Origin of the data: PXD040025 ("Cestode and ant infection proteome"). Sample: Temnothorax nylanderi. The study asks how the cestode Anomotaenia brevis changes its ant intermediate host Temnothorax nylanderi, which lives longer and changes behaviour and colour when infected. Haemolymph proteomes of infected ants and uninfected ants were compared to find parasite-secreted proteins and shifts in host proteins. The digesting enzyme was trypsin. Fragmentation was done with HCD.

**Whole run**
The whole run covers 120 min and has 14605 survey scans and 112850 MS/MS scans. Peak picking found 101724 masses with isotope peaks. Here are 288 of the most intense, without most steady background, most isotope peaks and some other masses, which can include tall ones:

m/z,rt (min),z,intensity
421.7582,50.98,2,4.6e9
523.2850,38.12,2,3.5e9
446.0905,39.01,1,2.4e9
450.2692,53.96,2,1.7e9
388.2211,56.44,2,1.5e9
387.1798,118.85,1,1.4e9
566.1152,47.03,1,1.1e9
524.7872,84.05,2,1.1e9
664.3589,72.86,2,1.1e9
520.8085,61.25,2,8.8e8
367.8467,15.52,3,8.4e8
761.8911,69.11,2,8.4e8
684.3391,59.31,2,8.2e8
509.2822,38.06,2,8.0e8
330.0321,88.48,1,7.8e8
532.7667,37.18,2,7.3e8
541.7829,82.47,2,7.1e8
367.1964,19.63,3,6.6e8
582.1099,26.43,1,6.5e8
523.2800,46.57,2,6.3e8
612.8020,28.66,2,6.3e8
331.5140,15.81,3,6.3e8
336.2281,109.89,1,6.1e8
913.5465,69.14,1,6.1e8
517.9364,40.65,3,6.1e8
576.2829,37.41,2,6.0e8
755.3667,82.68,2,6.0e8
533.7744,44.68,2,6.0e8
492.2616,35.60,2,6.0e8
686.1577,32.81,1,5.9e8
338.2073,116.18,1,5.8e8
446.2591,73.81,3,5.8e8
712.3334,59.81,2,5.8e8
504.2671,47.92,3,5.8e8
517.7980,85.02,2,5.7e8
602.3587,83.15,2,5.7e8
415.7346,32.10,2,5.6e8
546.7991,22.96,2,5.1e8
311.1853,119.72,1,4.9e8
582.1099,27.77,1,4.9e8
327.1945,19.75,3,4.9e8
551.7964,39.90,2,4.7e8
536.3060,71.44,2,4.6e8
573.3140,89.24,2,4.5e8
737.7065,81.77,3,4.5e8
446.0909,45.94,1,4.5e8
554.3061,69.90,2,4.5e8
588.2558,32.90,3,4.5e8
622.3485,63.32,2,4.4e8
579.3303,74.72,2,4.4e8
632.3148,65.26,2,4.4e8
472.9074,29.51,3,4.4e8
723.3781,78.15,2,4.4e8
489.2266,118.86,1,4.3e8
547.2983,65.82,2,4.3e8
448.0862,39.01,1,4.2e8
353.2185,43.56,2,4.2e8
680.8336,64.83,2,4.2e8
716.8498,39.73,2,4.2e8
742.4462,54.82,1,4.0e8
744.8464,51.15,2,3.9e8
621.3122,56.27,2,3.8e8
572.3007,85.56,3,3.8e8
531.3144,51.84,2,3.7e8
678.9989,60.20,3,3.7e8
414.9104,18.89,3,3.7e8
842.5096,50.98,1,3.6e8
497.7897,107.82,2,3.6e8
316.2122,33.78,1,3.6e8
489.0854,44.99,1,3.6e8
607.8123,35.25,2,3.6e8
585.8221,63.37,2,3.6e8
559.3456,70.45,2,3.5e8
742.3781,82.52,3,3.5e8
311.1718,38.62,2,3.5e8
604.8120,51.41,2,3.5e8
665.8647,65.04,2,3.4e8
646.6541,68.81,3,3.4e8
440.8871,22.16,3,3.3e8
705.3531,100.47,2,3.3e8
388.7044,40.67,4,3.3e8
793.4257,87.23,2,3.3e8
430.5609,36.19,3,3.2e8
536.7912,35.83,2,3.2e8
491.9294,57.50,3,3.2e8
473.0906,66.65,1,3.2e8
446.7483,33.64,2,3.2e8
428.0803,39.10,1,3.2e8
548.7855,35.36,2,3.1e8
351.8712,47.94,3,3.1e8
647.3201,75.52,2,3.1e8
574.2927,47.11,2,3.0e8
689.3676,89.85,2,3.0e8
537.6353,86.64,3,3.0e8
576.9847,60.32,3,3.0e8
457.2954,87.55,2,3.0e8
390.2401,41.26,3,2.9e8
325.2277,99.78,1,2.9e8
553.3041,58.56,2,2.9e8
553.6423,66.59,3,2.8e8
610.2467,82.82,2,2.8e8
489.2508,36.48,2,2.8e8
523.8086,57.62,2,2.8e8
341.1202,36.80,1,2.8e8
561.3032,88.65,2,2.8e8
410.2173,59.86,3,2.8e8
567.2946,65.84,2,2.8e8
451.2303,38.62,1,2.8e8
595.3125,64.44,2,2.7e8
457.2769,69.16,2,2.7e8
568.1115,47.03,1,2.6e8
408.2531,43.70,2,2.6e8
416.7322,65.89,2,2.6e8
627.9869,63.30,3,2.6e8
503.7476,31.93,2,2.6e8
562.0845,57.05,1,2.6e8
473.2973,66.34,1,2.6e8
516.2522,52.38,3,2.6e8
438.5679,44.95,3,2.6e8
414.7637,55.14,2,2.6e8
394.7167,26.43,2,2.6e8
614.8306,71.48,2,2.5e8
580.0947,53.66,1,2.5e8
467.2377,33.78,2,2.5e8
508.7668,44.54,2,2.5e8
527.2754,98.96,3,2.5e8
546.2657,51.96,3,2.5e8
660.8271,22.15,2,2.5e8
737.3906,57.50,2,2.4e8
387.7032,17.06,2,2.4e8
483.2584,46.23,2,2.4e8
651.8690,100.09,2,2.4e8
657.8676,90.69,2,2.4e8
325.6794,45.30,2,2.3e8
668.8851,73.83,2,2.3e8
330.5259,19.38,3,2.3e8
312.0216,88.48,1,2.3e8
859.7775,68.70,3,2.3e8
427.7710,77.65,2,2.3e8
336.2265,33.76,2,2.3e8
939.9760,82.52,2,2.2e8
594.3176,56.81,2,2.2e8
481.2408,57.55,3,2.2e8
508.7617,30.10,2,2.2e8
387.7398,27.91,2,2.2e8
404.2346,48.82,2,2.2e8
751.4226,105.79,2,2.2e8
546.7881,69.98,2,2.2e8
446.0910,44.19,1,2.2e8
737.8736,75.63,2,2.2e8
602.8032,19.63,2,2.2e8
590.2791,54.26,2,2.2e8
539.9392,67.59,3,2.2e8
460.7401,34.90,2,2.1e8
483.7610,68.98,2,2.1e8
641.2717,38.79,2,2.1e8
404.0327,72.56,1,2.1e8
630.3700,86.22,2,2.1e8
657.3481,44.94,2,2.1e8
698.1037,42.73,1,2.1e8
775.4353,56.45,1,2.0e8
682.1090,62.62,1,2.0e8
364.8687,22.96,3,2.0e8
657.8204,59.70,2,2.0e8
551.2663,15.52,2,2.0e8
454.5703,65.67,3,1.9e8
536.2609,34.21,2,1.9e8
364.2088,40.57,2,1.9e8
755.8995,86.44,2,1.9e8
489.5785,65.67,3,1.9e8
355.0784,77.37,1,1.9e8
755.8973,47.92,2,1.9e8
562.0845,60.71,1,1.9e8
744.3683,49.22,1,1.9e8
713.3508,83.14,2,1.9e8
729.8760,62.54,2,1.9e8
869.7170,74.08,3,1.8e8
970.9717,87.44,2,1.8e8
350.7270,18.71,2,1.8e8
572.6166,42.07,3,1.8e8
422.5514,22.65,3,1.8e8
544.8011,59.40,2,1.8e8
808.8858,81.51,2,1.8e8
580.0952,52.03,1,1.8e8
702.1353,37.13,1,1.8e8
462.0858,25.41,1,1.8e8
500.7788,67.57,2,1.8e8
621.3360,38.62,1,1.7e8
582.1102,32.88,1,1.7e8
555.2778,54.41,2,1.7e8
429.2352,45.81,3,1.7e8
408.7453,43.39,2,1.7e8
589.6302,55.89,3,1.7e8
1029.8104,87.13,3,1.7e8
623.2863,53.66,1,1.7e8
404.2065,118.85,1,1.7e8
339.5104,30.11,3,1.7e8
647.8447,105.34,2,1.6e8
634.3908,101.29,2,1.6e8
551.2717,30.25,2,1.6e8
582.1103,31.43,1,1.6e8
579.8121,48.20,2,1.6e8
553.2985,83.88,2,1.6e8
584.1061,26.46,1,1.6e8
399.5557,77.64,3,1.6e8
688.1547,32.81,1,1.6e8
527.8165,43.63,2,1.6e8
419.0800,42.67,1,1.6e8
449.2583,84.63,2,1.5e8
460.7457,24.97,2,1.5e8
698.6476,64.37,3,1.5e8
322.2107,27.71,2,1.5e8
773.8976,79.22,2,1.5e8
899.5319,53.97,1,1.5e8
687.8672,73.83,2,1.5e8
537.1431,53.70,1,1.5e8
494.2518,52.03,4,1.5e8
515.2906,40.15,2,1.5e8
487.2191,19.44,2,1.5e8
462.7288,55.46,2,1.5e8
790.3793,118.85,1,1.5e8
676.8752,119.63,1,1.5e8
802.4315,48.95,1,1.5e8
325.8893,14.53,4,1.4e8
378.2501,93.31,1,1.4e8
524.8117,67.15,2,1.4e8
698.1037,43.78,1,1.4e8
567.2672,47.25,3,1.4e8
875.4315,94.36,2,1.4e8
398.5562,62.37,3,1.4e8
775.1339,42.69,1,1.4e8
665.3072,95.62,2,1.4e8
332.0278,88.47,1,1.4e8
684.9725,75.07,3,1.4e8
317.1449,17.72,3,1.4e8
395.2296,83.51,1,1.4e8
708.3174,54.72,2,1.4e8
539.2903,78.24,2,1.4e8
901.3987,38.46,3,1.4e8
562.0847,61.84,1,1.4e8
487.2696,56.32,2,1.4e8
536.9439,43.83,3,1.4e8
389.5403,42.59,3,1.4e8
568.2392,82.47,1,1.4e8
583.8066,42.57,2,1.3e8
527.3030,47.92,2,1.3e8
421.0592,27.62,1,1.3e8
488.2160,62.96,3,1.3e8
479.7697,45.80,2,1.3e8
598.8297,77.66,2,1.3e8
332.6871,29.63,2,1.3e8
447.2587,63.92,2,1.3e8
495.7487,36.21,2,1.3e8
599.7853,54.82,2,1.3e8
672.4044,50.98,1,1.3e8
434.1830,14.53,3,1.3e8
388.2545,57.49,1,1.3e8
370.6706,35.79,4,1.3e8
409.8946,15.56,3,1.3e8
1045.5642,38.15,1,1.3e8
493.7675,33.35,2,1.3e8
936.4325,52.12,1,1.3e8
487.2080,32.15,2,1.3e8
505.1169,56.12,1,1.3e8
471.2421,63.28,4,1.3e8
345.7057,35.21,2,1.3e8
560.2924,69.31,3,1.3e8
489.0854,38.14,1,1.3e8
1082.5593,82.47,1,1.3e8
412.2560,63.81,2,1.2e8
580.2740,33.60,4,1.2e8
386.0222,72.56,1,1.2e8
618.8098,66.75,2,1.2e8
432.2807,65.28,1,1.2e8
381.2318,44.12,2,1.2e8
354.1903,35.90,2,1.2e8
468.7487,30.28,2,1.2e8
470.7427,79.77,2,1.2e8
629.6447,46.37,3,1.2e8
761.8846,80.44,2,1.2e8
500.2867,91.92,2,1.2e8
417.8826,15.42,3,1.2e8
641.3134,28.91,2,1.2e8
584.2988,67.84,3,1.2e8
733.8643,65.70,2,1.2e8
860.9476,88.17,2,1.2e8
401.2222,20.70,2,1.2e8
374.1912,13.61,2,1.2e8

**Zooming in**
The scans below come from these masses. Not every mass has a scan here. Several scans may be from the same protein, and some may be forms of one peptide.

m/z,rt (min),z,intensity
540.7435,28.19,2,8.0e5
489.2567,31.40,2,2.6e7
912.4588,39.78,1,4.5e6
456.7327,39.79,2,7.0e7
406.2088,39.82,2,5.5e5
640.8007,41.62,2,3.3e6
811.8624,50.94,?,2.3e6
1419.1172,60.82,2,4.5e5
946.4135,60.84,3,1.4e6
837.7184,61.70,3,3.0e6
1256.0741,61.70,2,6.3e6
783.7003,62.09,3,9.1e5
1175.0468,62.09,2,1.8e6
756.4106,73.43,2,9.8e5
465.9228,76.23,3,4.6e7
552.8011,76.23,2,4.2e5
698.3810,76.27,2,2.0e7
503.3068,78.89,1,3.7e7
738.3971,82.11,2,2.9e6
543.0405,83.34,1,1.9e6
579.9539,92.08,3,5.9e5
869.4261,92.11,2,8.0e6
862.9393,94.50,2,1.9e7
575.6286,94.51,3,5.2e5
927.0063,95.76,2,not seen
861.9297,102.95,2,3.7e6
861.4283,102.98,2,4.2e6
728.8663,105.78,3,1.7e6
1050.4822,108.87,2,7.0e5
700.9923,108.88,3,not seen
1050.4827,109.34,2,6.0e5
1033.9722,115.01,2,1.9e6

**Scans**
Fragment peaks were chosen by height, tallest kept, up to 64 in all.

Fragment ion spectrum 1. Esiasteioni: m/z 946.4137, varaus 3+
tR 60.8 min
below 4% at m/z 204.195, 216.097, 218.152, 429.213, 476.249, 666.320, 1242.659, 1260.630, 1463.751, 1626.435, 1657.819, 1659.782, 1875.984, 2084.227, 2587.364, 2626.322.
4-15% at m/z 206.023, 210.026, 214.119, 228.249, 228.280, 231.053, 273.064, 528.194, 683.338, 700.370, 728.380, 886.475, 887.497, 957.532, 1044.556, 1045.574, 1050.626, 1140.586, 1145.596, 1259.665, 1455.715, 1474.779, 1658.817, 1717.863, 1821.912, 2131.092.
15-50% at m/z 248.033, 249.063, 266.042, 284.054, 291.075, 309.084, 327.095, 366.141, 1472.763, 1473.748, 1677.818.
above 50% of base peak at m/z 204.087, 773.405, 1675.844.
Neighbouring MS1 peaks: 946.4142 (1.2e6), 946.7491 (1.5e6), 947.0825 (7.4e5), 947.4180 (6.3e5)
Identified fragments:
- 218.152: y(2)
- 773.405: y(7)
- 886.475: y(8)
- 957.532: y(9)
- 1044.556: y(10)
- 1145.596: y(11)
- 1259.665: y(12)
- 214.119: b(2)
- 429.213: b(4)
- 700.370: b(7)
- 683.338: b(7)-NH3
- 204.087: ox HexNAc
- 366.141: ox HexHexNAc
- 528.194: ox Hex2HexNAc
- 1472.763: Y0
- 1675.844: Y1
- 1821.912: Y1+Fuc
Leading candidate: NVNTSALPSIEEAK carrying about 1362 Da of N-glycan of unsettled composition, taking the precursor as the M+2 isotope peak
Confidence: highly likely, 90%
Competing matches: none

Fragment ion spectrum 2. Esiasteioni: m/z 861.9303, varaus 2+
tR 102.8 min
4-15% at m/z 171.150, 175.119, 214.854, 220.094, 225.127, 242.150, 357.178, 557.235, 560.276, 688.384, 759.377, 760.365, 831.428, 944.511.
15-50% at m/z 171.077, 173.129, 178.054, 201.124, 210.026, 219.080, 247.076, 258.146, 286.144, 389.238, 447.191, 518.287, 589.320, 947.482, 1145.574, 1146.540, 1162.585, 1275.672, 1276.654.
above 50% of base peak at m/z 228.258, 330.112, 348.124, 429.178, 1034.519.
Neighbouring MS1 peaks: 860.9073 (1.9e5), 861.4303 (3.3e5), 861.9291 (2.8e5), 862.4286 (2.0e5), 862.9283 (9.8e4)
Identified fragments:
- 389.238: y(3)
- 518.287: y(4)
- 589.320: y(5)
- 688.384: y(6)
- 947.482: y(8)
- 1034.519: y(9)
- 1162.585: y(10)
- 1275.672: y(11)
- 247.076: b(2)
- 348.124: b(3)
- 447.191: b(4)
- 560.276: b(5)
- 258.146: y(2)-H2O
- 330.112: b(3)-H2O
- 429.178: b(4)-H2O
- 219.080: a(2)
- 173.129: internal TV-CO
- 201.124: internal TV
- 242.150: internal LQ
Leading candidate: DMTVLQSC(cam)VVAELEK via the M+1 peak
Confidence: almost certain, 99%
Competing matches: none

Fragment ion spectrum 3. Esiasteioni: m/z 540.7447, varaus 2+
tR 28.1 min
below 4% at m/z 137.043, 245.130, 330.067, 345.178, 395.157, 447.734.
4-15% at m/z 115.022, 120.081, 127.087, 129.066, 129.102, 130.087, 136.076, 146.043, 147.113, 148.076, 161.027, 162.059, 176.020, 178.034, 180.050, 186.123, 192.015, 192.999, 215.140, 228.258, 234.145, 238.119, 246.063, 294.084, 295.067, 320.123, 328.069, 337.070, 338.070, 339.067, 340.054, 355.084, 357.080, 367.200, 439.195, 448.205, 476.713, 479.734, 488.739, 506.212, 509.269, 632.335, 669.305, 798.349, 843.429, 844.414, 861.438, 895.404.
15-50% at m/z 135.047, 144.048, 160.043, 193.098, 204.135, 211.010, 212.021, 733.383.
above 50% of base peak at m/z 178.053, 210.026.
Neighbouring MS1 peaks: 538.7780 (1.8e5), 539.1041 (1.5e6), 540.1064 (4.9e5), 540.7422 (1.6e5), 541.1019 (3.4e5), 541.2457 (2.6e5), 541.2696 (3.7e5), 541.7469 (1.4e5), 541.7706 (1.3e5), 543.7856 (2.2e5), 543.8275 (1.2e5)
Identified fragments:
- 147.113: y(1)
- 234.145: y(2)
- 509.269: y(4)
- 669.305: y(5)
- 798.349: y(6)
- 895.404: y(7)
- 448.205: y(7)++
- 476.713: y(8)++
- 129.066: b(2)
- 129.102: y(1)-H2O
- 130.087: y(1)-NH3
- 345.178: y(3)-NH3
- 439.195: y(7)-H2O++
- 120.081: immonium F
Leading candidate: AGGPEC(cam)FQSK
Confidence: highly likely, 90%
Competing matches: none

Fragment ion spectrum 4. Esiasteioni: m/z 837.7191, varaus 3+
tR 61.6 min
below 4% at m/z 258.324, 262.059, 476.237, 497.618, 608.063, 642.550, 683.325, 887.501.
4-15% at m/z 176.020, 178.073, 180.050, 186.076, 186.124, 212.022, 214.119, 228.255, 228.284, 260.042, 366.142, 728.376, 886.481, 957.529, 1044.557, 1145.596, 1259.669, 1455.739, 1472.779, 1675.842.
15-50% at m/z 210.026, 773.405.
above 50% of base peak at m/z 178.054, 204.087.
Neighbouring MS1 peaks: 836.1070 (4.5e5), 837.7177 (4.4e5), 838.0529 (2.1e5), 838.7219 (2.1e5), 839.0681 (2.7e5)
Identified fragments:
- 476.237: y(4)
- 773.405: y(7)
- 886.481: y(8)
- 957.529: y(9)
- 1044.557: y(10)
- 1145.596: y(11)
- 214.119: b(2)
- 186.124: a(2)
- 186.076: ox HexNAc-H2O
- 204.087: ox HexNAc
- 366.142: ox HexHexNAc
- 1472.779: Y0
- 1675.842: Y1
Leading candidate: NVNTSALPSIEEAK carrying about 1038 Da of N-glycan of unsettled composition
Confidence: highly likely, 90%
Competing matches: none

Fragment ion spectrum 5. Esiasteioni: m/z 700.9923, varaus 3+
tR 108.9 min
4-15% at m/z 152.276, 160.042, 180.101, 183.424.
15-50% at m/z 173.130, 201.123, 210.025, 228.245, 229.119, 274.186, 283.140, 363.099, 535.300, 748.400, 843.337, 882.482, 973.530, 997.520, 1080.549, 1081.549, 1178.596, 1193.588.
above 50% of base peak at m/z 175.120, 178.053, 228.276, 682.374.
Identified fragments:
- 175.120: y(1)
- 274.186: y(2)
- 535.300: y(4)
- 682.374: y(5)
- 882.482: y(7)
- 997.520: y(8)
- 363.099: b(3)
- 843.337: b(8)
- 1080.549: y(9)-CH4SO
- 283.140: internal PAN
- 1081.549: y(9)-CH4SO isotope
Leading candidate: C(cam)SDPTPANIM(ox)DSIFNFVR via the M+1 peak
Confidence: highly likely, 90%
Competing matches: none

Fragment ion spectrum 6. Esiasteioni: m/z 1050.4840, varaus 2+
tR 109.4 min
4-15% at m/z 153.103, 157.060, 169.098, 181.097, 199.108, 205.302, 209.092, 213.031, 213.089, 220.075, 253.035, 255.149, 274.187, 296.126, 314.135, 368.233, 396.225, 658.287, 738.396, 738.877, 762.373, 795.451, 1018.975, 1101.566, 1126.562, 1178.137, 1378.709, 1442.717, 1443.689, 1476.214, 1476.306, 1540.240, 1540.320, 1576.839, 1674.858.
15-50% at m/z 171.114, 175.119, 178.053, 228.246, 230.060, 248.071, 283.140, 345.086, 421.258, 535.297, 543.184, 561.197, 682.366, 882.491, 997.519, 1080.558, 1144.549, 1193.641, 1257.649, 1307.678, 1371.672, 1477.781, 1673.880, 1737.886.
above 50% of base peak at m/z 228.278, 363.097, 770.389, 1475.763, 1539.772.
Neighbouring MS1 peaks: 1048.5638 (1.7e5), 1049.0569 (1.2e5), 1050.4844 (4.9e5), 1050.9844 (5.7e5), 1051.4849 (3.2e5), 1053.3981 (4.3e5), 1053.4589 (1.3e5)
Identified fragments:
- 175.119: y(1)
- 274.187: y(2)
- 421.258: y(3)
- 535.297: y(4)
- 682.366: y(5)
- 795.451: y(6)
- 882.491: y(7)
- 997.519: y(8)
- 1144.549: y(9)
- 1257.649: y(10)
- 1371.672: y(11)
- 1442.717: y(12)
- 1539.772: y(13)
- 770.389: y(13)++
- 1737.886: y(15)
- 248.071: b(2)
- 363.097: b(3)
- 561.197: b(5)
- 1080.558: y(9)-CH4SO
- 1193.641: y(10)-CH4SO
- 1307.678: y(11)-CH4SO
- 1378.709: y(12)-CH4SO
- 1475.763: y(13)-CH4SO
- 1673.880: y(15)-CH4SO
- 230.060: b(2)-H2O
- 345.086: b(3)-H2O
- 543.184: b(5)-H2O
- 220.075: a(2)
- 169.098: internal PA
- 171.114: internal PT-CO
- 181.097: internal PT-H2O
- 199.108: internal PT
- 213.089: internal DP
- 283.140: internal PAN
- 296.126: internal DPT-H2O
- 314.135: internal DPT
- 396.225: internal PANI
- 658.287: internal PANIM(ox)D
Leading candidate: C(cam)SDPTPANIM(ox)DSIFNFVR
Confidence: almost certain, 99%
Competing matches: none

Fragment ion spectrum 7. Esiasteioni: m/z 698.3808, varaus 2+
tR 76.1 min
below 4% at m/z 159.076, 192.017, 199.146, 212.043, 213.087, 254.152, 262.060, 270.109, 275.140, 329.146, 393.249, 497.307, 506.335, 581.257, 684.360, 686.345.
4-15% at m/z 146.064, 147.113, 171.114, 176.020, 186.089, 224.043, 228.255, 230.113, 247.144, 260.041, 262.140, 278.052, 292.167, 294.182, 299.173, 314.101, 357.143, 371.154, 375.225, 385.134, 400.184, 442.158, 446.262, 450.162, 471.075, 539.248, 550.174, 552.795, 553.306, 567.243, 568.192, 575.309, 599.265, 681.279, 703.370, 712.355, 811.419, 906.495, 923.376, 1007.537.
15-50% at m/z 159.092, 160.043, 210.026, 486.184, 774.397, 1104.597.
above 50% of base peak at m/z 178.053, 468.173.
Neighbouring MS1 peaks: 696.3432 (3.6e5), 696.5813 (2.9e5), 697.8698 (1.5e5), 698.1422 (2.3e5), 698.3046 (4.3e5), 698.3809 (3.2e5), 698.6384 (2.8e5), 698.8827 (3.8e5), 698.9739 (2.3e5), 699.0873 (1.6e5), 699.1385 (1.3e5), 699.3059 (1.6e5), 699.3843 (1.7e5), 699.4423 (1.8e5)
Identified fragments:
- 147.113: y(1)
- 294.182: y(2)
- 393.249: y(3)
- 506.335: y(4)
- 906.495: y(8)
- 1007.537: y(9)
- 1104.597: y(10)
- 292.167: b(2)
- 275.140: b(2)-NH3
Leading candidate: YKPTGDLDIVFK
Confidence: highly likely, 90%
Competing matches: none

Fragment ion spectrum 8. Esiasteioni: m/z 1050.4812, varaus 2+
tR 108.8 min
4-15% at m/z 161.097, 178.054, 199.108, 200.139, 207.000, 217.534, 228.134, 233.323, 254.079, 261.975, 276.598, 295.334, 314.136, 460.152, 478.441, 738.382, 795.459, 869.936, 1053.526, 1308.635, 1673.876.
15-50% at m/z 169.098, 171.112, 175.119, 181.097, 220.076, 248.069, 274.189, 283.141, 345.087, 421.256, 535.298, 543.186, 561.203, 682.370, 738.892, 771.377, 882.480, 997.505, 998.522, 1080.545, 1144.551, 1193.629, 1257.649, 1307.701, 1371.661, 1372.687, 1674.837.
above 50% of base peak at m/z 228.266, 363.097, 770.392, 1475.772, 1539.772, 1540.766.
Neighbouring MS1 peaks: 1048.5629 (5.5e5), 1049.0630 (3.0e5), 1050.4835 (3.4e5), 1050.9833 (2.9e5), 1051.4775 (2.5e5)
Same precursor as scan 6. Shared peaks include scan 6's y(6), y(7), y(8), y(9), y(10), y(11), y(13) and y(13)++.
Identified fragments:
- 175.119: y(1)
- 274.189: y(2)
- 421.256: y(3)
- 535.298: y(4)
- 682.370: y(5)
- 795.459: y(6)
- 882.480: y(7)
- 997.505: y(8)
- 1144.551: y(9)
- 1257.649: y(10)
- 1371.661: y(11)
- 1539.772: y(13)
- 770.392: y(13)++
- 248.069: b(2)
- 363.097: b(3)
- 460.152: b(4)
- 561.203: b(5)
- 1080.545: y(9)-CH4SO
- 1193.629: y(10)-CH4SO
- 1475.772: y(13)-CH4SO
- 1673.876: y(15)-CH4SO
- 345.087: b(3)-H2O
- 543.186: b(5)-H2O
- 220.076: a(2)
- 169.098: internal PA
- 171.112: internal PT-CO
- 181.097: internal PT-H2O
- 199.108: internal PT
- 200.139: internal NI-CO
- 228.134: internal NI
- 283.141: internal PAN
- 314.136: internal DPT
- 1540.766: y(13) isotope
Leading candidate: C(cam)SDPTPANIM(ox)DSIFNFVR
Confidence: almost certain, 99%
Competing matches: none

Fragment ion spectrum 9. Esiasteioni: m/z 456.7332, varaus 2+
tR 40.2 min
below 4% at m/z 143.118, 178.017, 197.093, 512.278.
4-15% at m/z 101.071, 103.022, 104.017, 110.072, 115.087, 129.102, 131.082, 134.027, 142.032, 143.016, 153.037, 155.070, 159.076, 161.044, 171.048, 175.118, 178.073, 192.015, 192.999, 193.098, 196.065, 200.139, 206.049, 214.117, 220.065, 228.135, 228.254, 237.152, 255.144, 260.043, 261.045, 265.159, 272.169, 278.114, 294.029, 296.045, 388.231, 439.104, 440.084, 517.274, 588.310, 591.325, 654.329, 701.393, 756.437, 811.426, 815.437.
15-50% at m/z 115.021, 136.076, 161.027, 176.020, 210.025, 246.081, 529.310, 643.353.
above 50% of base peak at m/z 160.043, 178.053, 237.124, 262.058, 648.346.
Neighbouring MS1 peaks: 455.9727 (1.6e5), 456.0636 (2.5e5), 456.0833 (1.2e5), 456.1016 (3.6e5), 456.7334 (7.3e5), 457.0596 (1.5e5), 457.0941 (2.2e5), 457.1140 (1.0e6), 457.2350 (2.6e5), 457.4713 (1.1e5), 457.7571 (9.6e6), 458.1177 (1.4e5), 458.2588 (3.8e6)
Identified fragments:
- 175.118: y(1)
- 272.169: y(2)
- 591.325: y(5)
- 648.346: y(6)
- 255.144: y(2)-NH3
- 517.274: y(4)-NH3
- 237.124: a(2)
- 278.114: internal YGG
- 136.076: immonium Y
Leading candidate: TYGGYVPR
Confidence: almost certain, 99%
Competing matches: none

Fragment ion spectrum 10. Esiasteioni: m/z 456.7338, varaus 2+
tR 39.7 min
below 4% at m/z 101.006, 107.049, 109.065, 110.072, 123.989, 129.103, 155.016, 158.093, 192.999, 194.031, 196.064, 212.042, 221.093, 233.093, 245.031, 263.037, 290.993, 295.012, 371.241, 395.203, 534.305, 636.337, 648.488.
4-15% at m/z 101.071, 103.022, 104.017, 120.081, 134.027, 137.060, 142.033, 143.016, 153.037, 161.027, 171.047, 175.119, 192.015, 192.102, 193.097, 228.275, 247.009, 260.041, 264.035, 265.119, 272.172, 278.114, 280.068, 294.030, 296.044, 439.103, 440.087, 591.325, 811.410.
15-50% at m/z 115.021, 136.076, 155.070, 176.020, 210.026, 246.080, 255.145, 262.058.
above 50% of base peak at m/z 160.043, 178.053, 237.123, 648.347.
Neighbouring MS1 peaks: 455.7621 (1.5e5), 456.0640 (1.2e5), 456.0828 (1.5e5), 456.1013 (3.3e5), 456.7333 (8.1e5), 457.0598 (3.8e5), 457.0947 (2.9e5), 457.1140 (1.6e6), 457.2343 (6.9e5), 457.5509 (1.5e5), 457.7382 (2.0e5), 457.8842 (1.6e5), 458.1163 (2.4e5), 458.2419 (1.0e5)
The same precursor as scan 9. Recurring here: scan 9's y(1), y(2), y(5) and y(6).
Identified fragments:
- 175.119: y(1)
- 272.172: y(2)
- 371.241: y(3)
- 534.305: y(4)
- 591.325: y(5)
- 648.347: y(6)
- 811.410: y(7)
- 265.119: b(2)
- 158.093: y(1)-NH3
- 255.145: y(2)-NH3
- 237.123: a(2)
- 278.114: internal YGG
- 136.076: immonium Y
Leading candidate: TYGGYVPR
Confidence: almost certain, 99%
Competing matches: none

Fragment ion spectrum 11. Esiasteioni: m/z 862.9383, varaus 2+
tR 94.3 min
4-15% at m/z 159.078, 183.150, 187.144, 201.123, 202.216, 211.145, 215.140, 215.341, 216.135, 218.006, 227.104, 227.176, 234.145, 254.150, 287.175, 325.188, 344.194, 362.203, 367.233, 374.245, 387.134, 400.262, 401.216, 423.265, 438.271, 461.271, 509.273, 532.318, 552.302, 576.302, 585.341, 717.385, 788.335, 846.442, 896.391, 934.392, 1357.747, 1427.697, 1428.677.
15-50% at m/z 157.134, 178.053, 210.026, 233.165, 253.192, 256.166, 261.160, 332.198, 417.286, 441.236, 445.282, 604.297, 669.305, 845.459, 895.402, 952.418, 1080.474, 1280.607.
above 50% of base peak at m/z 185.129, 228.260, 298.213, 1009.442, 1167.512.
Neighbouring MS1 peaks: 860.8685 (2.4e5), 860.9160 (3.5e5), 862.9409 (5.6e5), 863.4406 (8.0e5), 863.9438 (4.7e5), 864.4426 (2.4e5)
Compared with scan 3, this peptide measures about 644.39 Da heavier. The peaks in common include that scan's y(2), y(4), y(5) and y(7).
Identified fragments:
- 234.145: y(2)
- 362.203: y(3)
- 509.273: y(4)
- 669.305: y(5)
- 895.402: y(7)
- 952.418: y(8)
- 1009.442: y(9)
- 1080.474: y(10)
- 1167.512: y(11)
- 1280.607: y(12)
- 185.129: b(2)
- 298.213: b(3)
- 445.282: b(4)
- 216.135: y(2)-H2O
- 344.194: y(3)-H2O
- 157.134: a(2)
- 417.286: a(4)
- 159.078: internal SA
- 201.123: internal IS
- 227.104: internal PE
- 233.165: internal LF-CO
- 261.160: internal LF
- 332.198: internal ALF
- 374.245: internal LFI
- 387.134: internal PEC(cam)
Leading candidate: IALFISAGGPEC(cam)FQSK
Confidence: almost certain, 99%
Competing matches: none

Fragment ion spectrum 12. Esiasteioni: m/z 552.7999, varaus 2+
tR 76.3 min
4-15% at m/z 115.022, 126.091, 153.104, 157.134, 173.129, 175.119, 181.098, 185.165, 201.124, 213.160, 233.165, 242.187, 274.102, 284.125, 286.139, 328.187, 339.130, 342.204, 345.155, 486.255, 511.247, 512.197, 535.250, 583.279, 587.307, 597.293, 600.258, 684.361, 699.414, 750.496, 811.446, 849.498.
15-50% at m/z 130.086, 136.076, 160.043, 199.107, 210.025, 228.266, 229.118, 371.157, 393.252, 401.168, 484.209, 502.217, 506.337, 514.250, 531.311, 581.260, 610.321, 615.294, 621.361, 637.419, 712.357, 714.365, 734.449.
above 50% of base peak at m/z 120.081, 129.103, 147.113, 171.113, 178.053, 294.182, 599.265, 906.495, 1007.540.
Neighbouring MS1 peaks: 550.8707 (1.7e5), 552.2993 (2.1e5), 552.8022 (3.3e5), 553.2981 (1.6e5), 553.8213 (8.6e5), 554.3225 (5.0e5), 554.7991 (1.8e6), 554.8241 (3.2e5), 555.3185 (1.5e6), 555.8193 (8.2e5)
Against scan 7, this peptide measures about 291.16 Da lighter. Shared peaks include that scan's y(1), y(2), y(3), y(4), y(8) and y(9).
Identified fragments:
- 147.113: y(1)
- 294.182: y(2)
- 393.252: y(3)
- 506.337: y(4)
- 621.361: y(5)
- 734.449: y(6)
- 906.495: y(8)
- 1007.540: y(9)
- 199.107: b(2)
- 371.157: b(4)
- 599.265: b(6)
- 712.357: b(7)
- 129.103: y(1)-H2O
- 130.086: y(1)-NH3
- 181.098: b(2)-H2O
- 581.260: b(6)-H2O
- 171.113: a(2)
- 684.361: a(7)
- 185.165: internal IV-CO
- 201.124: internal DL-CO
- 213.160: internal IV
- 229.118: internal DL
- 274.102: internal TGD
- 286.139: internal GDL
- 328.187: internal DIV
- 342.204: internal LDI
- 401.168: internal GDLD
- 120.081: immonium F
Leading candidate: PTGDLDIVFK
Confidence: almost certain, 99%
Competing matches: none

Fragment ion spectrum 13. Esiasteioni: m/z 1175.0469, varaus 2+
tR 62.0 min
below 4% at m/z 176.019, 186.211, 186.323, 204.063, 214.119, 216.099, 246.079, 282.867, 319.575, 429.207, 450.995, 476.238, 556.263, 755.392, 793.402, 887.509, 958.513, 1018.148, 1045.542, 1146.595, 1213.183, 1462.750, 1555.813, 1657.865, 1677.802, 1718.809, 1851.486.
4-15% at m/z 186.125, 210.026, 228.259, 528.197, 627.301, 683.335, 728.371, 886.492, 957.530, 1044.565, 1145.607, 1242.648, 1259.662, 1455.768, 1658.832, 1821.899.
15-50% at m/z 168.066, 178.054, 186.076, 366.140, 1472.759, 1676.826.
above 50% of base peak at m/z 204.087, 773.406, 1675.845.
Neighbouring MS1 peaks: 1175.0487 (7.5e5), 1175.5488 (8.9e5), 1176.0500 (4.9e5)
Identified fragments:
- 476.238: y(4)
- 773.406: y(7)
- 886.492: y(8)
- 957.530: y(9)
- 1044.565: y(10)
- 1145.607: y(11)
- 1259.662: y(12)
- 214.119: b(2)
- 429.207: b(4)
- 755.392: y(7)-H2O
- 683.335: b(7)-NH3
- 186.125: a(2)
- 168.066: ox HexNAc-2H2O
- 186.076: ox HexNAc-H2O
- 204.087: ox HexNAc
- 366.140: ox HexHexNAc
- 528.197: ox Hex2HexNAc
- 1472.759: Y0
- 1675.845: Y1
- 1821.899: Y1+Fuc
- 216.099: internal NT
- 556.263: internal PSIEE
- 627.301: internal PSIEEA
Leading candidate: NVN(HexNAc2Hex2Fuc1)TSALPSIEEAK
Confidence: highly likely, 90%
Competing matches: none

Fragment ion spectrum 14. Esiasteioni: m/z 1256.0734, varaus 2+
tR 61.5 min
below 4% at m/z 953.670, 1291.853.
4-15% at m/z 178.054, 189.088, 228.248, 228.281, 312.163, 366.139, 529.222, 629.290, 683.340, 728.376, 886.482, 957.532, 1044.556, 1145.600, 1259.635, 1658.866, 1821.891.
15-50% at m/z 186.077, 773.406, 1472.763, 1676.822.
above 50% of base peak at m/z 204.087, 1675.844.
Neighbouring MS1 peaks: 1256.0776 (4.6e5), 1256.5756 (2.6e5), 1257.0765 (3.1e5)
Identified fragments:
- 773.406: y(7)
- 886.482: y(8)
- 957.532: y(9)
- 1044.556: y(10)
- 1145.600: y(11)
- 1259.635: y(12)
- 683.340: b(7)-NH3
- 186.077: ox HexNAc-H2O
- 204.087: ox HexNAc
- 366.139: ox HexHexNAc
- 1472.763: Y0
- 1675.844: Y1
- 1821.891: Y1+Fuc
- 189.088: internal TS
Leading candidate: NVN(HexNAc2Hex3Fuc1)TSALPSIEEAK
Confidence: highly likely, 90%
Competing matches: none

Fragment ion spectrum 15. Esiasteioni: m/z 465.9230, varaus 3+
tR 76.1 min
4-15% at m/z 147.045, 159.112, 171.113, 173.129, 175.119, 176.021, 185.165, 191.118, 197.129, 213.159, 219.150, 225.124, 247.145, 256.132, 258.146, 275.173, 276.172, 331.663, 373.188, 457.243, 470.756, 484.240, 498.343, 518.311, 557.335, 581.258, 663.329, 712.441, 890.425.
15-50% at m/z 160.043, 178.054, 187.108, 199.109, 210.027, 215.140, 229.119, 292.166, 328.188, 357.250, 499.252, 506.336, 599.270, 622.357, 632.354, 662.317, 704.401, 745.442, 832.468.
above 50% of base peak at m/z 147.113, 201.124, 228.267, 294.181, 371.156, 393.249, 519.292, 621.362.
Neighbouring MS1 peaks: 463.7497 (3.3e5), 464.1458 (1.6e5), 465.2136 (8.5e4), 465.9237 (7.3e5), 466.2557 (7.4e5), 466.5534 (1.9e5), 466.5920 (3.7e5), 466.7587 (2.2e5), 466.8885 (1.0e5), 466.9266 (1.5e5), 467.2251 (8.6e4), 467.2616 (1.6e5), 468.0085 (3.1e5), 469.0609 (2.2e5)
Same neutral mass as scan 7, in a different charge state and at about the same time. Recurring here: scan 7's b(2), y(1), y(2), y(3) and y(4).
Identified fragments:
- 147.113: y(1)
- 294.181: y(2)
- 393.249: y(3)
- 197.129: y(3)++
- 506.336: y(4)
- 621.362: y(5)
- 292.166: b(2)
- 662.317: b(6)
- 331.663: b(6)++
- 890.425: b(8)
- 276.172: y(2)-H2O
- 256.132: internal PTG
- 328.188: internal DIV
- 371.156: internal PTGD
- 484.240: internal PTGDL
- 599.270: internal PTGDLD
Leading candidate: YKPTGDLDIVFK
Confidence: almost certain, 99%
Competing matches: none

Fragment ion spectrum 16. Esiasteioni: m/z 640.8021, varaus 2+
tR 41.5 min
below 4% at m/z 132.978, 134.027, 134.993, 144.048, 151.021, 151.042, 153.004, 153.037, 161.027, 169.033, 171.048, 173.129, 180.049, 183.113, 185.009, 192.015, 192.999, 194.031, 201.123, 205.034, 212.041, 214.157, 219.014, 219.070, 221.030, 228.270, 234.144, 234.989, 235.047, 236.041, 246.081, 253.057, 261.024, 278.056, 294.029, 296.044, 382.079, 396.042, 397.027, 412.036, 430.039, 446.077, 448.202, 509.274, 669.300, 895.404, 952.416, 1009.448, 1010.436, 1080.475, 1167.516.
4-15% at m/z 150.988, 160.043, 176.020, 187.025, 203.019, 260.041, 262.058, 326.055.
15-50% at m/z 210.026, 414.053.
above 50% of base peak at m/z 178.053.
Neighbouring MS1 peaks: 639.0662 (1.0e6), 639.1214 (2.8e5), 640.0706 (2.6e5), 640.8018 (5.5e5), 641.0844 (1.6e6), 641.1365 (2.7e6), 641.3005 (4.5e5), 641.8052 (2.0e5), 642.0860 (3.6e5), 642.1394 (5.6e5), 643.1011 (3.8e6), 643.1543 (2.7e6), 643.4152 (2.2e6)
Compared with scan 3, this peptide measures about 200.11 Da heavier. Shared peaks include that scan's y(2), y(4), y(5), y(7) and y(7)++.
Identified fragments:
- 234.144: y(2)
- 509.274: y(4)
- 669.300: y(5)
- 895.404: y(7)
- 448.202: y(7)++
- 952.416: y(8)
- 1009.448: y(9)
- 1080.475: y(10)
- 1167.516: y(11)
- 201.123: b(2)
- 183.113: b(2)-H2O
- 173.129: a(2)
Leading candidate: ISAGGPEC(cam)FQSK
Confidence: highly likely, 90%
Competing matches: none

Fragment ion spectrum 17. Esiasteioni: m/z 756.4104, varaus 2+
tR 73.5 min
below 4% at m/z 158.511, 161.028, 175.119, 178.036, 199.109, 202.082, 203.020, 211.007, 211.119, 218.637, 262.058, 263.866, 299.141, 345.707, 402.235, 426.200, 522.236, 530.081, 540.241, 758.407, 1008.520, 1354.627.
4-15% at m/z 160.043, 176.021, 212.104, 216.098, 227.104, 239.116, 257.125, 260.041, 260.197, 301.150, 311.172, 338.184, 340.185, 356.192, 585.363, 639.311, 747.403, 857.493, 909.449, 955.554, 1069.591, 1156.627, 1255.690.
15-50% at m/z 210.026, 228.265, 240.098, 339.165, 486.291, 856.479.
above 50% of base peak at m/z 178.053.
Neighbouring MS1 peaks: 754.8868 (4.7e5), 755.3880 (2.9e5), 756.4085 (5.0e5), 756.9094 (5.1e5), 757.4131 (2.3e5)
Identified fragments:
- 260.197: y(2)
- 486.291: y(4)
- 585.363: y(5)
- 856.479: y(8)
- 955.554: y(9)
- 1069.591: y(10)
- 1156.627: y(11)
- 1255.690: y(12)
- 257.125: b(2)
- 356.192: b(3)
- 239.116: b(2)-H2O
- 240.098: b(2)-NH3
- 338.184: b(3)-H2O
- 339.165: b(3)-NH3
- 426.200: b(4)-NH3
- 540.241: b(5)-NH3
- 639.311: b(6)-NH3
- 909.449: b(9)-H2O
- 1008.520: b(10)-H2O
- 747.403: prec-H2O++
- 199.109: internal PE-CO
- 202.082: internal SN
- 227.104: internal PE
- 301.150: internal VSN
- 340.185: internal PEL
Leading candidate: QQVSNVVGDVPELK
Confidence: almost certain, 99%
Competing matches: none

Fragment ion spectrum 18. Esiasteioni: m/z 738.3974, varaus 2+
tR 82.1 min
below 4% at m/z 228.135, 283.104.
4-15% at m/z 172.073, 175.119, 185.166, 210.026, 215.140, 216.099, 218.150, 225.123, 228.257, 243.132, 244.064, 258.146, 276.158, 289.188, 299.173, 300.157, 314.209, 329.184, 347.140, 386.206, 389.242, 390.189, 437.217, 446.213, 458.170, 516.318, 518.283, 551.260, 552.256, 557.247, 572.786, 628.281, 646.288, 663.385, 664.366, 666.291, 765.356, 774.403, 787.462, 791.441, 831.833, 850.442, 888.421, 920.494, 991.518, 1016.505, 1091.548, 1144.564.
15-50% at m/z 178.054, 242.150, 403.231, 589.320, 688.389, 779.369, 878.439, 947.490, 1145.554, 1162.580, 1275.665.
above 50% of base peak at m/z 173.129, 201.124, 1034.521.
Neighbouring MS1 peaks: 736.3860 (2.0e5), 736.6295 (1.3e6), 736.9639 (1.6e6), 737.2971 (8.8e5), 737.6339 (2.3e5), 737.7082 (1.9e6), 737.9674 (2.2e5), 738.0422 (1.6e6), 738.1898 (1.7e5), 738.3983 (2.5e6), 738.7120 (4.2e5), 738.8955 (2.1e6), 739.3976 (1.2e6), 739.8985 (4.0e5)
Identified fragments:
- 276.158: y(2)
- 389.242: y(3)
- 518.283: y(4)
- 589.320: y(5)
- 688.389: y(6)
- 787.462: y(7)
- 947.490: y(8)
- 1034.521: y(9)
- 1162.580: y(10)
- 1275.665: y(11)
- 201.124: b(2)
- 314.209: b(3)
- 258.146: y(2)-H2O
- 1016.505: y(9)-H2O
- 1144.564: y(10)-H2O
- 1145.554: y(10)-NH3
- 572.786: y(10)-H2O++
- 173.129: a(2)
- 215.140: internal EL-CO
- 216.099: internal QS
- 225.123: internal EL-H2O
- 242.150: internal LQ
- 243.132: internal EL
- 300.157: internal VAE
- 329.184: internal LQS
- 347.140: internal SC(cam)V
Leading candidate: TVLQSC(cam)VVAELEK
Confidence: almost certain, 99%
Competing matches: none

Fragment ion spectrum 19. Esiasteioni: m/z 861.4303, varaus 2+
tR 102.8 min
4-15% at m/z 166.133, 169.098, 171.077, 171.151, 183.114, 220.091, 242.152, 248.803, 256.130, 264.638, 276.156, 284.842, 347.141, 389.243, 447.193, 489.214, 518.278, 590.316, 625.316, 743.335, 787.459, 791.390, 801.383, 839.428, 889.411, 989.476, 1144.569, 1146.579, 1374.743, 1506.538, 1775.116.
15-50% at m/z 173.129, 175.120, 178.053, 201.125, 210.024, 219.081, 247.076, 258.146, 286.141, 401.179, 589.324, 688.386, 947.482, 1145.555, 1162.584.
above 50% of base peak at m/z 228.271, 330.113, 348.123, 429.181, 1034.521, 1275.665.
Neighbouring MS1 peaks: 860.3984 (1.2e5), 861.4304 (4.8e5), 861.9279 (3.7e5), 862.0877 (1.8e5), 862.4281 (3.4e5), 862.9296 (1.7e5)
Compared with scan 18, the neutral mass is about 246.07 Da heavier. Recurring here: that scan's y(4), y(5), y(6), y(7), y(8), y(9), y(10) and y(11). Moved by the same mass: scan 18's b(2) to 447.193 (b(4) here).
Identified fragments:
- 276.156: y(2)
- 389.243: y(3)
- 518.278: y(4)
- 589.324: y(5)
- 688.386: y(6)
- 787.459: y(7)
- 947.482: y(8)
- 1034.521: y(9)
- 1162.584: y(10)
- 1275.665: y(11)
- 1374.743: y(12)
- 247.076: b(2)
- 348.123: b(3)
- 447.193: b(4)
- 258.146: y(2)-H2O
- 1144.569: y(10)-H2O
- 1145.555: y(10)-NH3
- 330.113: b(3)-H2O
- 429.181: b(4)-H2O
- 219.081: a(2)
- 173.129: internal TV-CO
- 183.114: internal TV-H2O
- 201.125: internal TV
- 242.152: internal LQ
- 347.141: internal SC(cam)V
- 489.214: internal LQSC(cam)
Leading candidate: DMTVLQSC(cam)VVAELEK
Confidence: almost certain, 99%
Competing matches: none

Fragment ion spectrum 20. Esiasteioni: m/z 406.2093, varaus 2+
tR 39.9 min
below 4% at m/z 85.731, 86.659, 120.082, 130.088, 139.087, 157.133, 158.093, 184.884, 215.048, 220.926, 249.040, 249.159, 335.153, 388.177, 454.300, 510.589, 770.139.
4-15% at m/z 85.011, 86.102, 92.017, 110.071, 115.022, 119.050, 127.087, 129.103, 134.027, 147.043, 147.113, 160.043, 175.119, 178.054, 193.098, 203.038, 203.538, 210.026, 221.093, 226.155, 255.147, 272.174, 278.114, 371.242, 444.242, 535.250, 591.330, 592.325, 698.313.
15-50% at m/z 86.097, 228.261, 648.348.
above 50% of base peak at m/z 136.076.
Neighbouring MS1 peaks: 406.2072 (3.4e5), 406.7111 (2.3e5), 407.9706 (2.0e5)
Relative to scan 9, this peptide measures about 101.05 Da lighter. The two peak together, so the shorter may have broken off the longer in the ion source. The peaks in common include that scan's y(1), y(2), y(5) and y(6).
Identified fragments:
- 175.119: y(1)
- 272.174: y(2)
- 371.242: y(3)
- 591.330: y(5)
- 648.348: y(6)
- 221.093: b(2)
- 278.114: b(3)
- 158.093: y(1)-NH3
- 255.147: y(2)-NH3
- 193.098: a(2)
- 136.076: immonium Y
Leading candidate: YGGYVPR
Confidence: almost certain, 99%
Competing matches: none

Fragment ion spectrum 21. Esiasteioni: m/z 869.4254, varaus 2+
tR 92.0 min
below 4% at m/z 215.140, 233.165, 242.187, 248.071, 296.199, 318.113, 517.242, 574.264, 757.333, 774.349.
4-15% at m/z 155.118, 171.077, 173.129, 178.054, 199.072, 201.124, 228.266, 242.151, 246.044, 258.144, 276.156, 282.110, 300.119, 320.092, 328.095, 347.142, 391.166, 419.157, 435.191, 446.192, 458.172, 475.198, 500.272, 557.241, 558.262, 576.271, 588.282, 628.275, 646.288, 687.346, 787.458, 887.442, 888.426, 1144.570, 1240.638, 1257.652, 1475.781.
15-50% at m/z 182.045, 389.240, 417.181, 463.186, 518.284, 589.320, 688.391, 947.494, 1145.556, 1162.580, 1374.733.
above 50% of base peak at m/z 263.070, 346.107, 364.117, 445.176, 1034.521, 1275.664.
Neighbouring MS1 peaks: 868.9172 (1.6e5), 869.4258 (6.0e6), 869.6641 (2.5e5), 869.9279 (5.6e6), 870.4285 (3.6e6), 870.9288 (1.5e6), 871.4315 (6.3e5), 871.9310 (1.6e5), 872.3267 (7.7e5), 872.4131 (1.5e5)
Relative to scan 19, this peptide measures about 15.99 Da heavier. The peaks in common include scan 19's y(5), y(6), y(7), y(8), y(9), y(10), y(11) and y(12). Shifted by that mass: that scan's b(2) to 263.070, b(3) to 364.117, b(4) to 463.186.
Identified fragments:
- 276.156: y(2)
- 389.240: y(3)
- 518.284: y(4)
- 589.320: y(5)
- 688.391: y(6)
- 787.458: y(7)
- 947.494: y(8)
- 1034.521: y(9)
- 1162.580: y(10)
- 1275.664: y(11)
- 1374.733: y(12)
- 1475.781: y(13)
- 263.070: b(2)
- 364.117: b(3)
- 463.186: b(4)
- 576.271: b(5)
- 258.144: y(2)-H2O
- 500.272: y(4)-H2O
- 1144.570: y(10)-H2O
- 1145.556: y(10)-NH3
- 1257.652: y(11)-H2O
- 199.072: b(2)-CH4SO
- 300.119: b(3)-CH4SO
- 346.107: b(3)-H2O
- 445.176: b(4)-H2O
- 558.262: b(5)-H2O
- 435.191: a(4)
- 173.129: internal TV-CO
- 201.124: internal TV
- 242.151: internal LQ
- 248.071: internal SC(cam)
- 347.142: internal SC(cam)V
- 475.198: internal QSC(cam)V
Leading candidate: DM(ox)TVLQSC(cam)VVAELEK
Confidence: almost certain, 99%
Competing matches: none

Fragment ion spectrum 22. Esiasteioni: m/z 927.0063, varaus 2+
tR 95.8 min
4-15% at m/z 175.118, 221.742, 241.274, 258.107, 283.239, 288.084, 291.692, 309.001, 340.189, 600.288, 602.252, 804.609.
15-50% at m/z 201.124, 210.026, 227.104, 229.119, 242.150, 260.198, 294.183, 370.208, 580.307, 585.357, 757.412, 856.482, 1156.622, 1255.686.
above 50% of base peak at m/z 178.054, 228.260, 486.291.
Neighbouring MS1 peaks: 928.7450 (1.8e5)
Relative to scan 17, this peptide measures about 341.19 Da heavier. Recurring here: scan 17's y(2), y(4), y(5), y(8), y(11) and y(12).
Identified fragments:
- 260.198: y(2)
- 486.291: y(4)
- 585.357: y(5)
- 757.412: y(7)
- 856.482: y(8)
- 1156.622: y(11)
- 1255.686: y(12)
- 229.119: b(2)
- 580.307: b(5)-H2O
- 201.124: a(2)
- 227.104: internal PE
- 242.150: internal LQ
- 340.189: internal PEL
- 370.208: internal LQQ
Leading candidate: EVLQQVSNVVGDVPELK
Confidence: almost certain, 99%
Competing matches: none

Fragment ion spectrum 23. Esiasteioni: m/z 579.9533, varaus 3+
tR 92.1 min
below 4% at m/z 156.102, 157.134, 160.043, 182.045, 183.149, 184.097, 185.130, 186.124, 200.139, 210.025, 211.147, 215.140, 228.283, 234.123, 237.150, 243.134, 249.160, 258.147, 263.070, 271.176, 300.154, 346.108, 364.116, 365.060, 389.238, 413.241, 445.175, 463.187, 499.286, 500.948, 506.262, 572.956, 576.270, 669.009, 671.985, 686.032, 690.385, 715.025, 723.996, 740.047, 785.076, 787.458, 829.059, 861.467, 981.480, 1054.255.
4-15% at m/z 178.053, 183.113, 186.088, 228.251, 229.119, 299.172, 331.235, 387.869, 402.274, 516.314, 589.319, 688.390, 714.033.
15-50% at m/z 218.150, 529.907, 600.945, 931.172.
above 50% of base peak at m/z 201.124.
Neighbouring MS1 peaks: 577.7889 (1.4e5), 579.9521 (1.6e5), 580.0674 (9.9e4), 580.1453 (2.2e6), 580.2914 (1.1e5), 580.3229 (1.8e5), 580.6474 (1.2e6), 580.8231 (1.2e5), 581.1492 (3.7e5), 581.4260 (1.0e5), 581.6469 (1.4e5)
Same neutral mass as scan 21, at another charge and at about the same time. Recurring here: scan 21's b(2), b(3), b(4), b(5), y(3), y(5), y(6) and y(7).
Identified fragments:
- 389.238: y(3)
- 589.319: y(5)
- 688.390: y(6)
- 787.458: y(7)
- 263.070: b(2)
- 364.116: b(3)
- 463.187: b(4)
- 576.270: b(5)
- 258.147: y(2)-H2O
- 346.108: b(3)-H2O
- 445.175: b(4)-H2O
Leading candidate: DM(ox)TVLQSC(cam)VVAELEK
Confidence: highly likely, 90%
Competing matches: none

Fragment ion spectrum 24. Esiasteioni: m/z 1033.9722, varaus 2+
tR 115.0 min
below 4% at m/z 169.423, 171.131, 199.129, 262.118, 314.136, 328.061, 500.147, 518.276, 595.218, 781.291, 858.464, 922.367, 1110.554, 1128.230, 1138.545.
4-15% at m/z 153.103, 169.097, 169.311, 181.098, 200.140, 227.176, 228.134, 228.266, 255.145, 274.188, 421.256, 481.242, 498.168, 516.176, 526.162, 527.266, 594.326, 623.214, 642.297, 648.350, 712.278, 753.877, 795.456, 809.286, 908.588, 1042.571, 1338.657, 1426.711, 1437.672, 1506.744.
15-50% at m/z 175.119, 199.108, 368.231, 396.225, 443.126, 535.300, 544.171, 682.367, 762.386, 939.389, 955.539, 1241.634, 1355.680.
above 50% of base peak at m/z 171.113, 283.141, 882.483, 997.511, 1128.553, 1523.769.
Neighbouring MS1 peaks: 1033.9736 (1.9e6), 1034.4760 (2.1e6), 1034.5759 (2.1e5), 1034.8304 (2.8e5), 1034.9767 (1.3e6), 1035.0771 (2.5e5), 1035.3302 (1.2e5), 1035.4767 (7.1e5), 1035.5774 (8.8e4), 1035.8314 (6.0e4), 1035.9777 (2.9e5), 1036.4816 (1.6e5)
Against scan 8, the neutral mass is about 33.02 Da lighter. Recurring here: that scan's y(1), y(2), y(3), y(4), y(5), y(6), y(7) and y(8).
Identified fragments:
- 175.119: y(1)
- 274.188: y(2)
- 421.256: y(3)
- 535.300: y(4)
- 682.367: y(5)
- 795.456: y(6)
- 882.483: y(7)
- 997.511: y(8)
- 1128.553: y(9)
- 1241.634: y(10)
- 1355.680: y(11)
- 1426.711: y(12)
- 1523.769: y(13)
- 762.386: y(13)++
- 443.126: b(4)
- 544.171: b(5)
- 939.389: b(9)
- 518.276: y(4)-NH3
- 1338.657: y(11)-NH3
- 1506.744: y(13)-NH3
- 753.877: y(13)-NH3++
- 328.061: b(3)-H2O
- 526.162: b(5)-H2O
- 623.214: b(6)-H2O
- 922.367: b(9)-NH3
- 516.176: a(5)
- 169.097: internal PA
- 171.113: internal PT-CO
- 181.098: internal PT-H2O
- 199.108: internal PT
- 200.140: internal NI-CO
- 228.134: internal NI
- 262.118: internal FN
- 283.141: internal PAN
- 314.136: internal DPT
- 396.225: internal PANI
- 481.242: internal PTPAN
- 527.266: internal PANIM
- 594.326: internal PTPANI
- 642.297: internal PANIMD
Leading candidate: C(pyrocam)SDPTPANIMDSIFNFVR
Confidence: more likely than not, 70%
Competing matches: something unlisted, less likely, 30%

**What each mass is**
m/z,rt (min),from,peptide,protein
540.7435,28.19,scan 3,AGGPEC(cam)FQSK,Interferon-related developmental regulator 1-like (A0A6J1PRB4)
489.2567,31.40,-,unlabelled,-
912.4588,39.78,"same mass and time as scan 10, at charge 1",TYGGYVPR,Interferon-related developmental regulator 1-like (A0A6J1PRB4)
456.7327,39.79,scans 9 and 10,TYGGYVPR,Interferon-related developmental regulator 1-like (A0A6J1PRB4)
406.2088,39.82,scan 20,YGGYVPR,Interferon-related developmental regulator 1-like (A0A6J1PRB4)
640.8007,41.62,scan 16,ISAGGPEC(cam)FQSK,Interferon-related developmental regulator 1-like (A0A6J1PRB4)
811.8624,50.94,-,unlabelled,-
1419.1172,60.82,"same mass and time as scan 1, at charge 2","NVNTSALPSIEEAK with an N-glycan of about 1362 Da, composition not settled, taking the precursor as the M+2 isotope peak",Interferon-related developmental regulator 1-like (A0A6J1PRB4)
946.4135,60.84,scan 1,"NVNTSALPSIEEAK with an N-glycan of about 1362 Da, composition not settled, taking the precursor as the M+2 isotope peak",Interferon-related developmental regulator 1-like (A0A6J1PRB4)
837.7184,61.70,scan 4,"NVNTSALPSIEEAK with an N-glycan of about 1038 Da, composition not settled",Interferon-related developmental regulator 1-like (A0A6J1PRB4)
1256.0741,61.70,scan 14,NVN(HexNAc2Hex3Fuc1)TSALPSIEEAK,Interferon-related developmental regulator 1-like (A0A6J1PRB4)
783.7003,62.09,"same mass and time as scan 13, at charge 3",NVN(HexNAc2Hex2Fuc1)TSALPSIEEAK,Interferon-related developmental regulator 1-like (A0A6J1PRB4)
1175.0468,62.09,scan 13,NVN(HexNAc2Hex2Fuc1)TSALPSIEEAK,Interferon-related developmental regulator 1-like (A0A6J1PRB4)
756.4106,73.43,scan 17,QQVSNVVGDVPELK,Interferon-related developmental regulator 1-like (A0A6J1PRB4)
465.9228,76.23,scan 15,YKPTGDLDIVFK,Interferon-related developmental regulator 1-like (A0A6J1PRB4)
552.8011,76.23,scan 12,PTGDLDIVFK,Interferon-related developmental regulator 1-like (A0A6J1PRB4)
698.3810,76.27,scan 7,YKPTGDLDIVFK,Interferon-related developmental regulator 1-like (A0A6J1PRB4)
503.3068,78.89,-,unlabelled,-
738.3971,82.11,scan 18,TVLQSC(cam)VVAELEK,Interferon-related developmental regulator 1-like (A0A6J1PRB4)
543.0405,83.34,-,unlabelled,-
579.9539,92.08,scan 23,DM(ox)TVLQSC(cam)VVAELEK,Interferon-related developmental regulator 1-like (A0A6J1PRB4)
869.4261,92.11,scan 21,DM(ox)TVLQSC(cam)VVAELEK,Interferon-related developmental regulator 1-like (A0A6J1PRB4)
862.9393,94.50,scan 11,IALFISAGGPEC(cam)FQSK,Interferon-related developmental regulator 1-like (A0A6J1PRB4)
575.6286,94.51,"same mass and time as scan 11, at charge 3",IALFISAGGPEC(cam)FQSK,Interferon-related developmental regulator 1-like (A0A6J1PRB4)
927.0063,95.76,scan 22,EVLQQVSNVVGDVPELK,Interferon-related developmental regulator 1-like (A0A6J1PRB4)
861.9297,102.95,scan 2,DMTVLQSC(cam)VVAELEK via the M+1 peak,Interferon-related developmental regulator 1-like (A0A6J1PRB4)
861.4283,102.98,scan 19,DMTVLQSC(cam)VVAELEK,Interferon-related developmental regulator 1-like (A0A6J1PRB4)
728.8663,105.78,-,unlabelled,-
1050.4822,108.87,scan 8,C(cam)SDPTPANIM(ox)DSIFNFVR,Interferon-related developmental regulator 1-like (A0A6J1PRB4)
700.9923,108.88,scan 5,C(cam)SDPTPANIM(ox)DSIFNFVR via the M+1 peak,Interferon-related developmental regulator 1-like (A0A6J1PRB4)
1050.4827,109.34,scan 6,C(cam)SDPTPANIM(ox)DSIFNFVR,Interferon-related developmental regulator 1-like (A0A6J1PRB4)
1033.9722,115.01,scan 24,C(pyrocam)SDPTPANIMDSIFNFVR (uncertain),"Interferon-related developmental regulator 1-like (A0A6J1PRB4), if the peptide is right"

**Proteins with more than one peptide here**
- Scans 1, 2, 3, 4, 5, 6, 7, 8, 9, 10, 11, 12, 13, 14, 15, 16, 17, 18, 19, 20, 21, 22 and 23: 13 peptides of Interferon-related developmental regulator 1-like (LOC112454929, A0A6J1PRB4, Temnothorax curvispinosus). These scans cover residues 32-62, 108-119, 173-188, 199-206 and 232-264 of its 734 residues. Scan 24 may belong here too.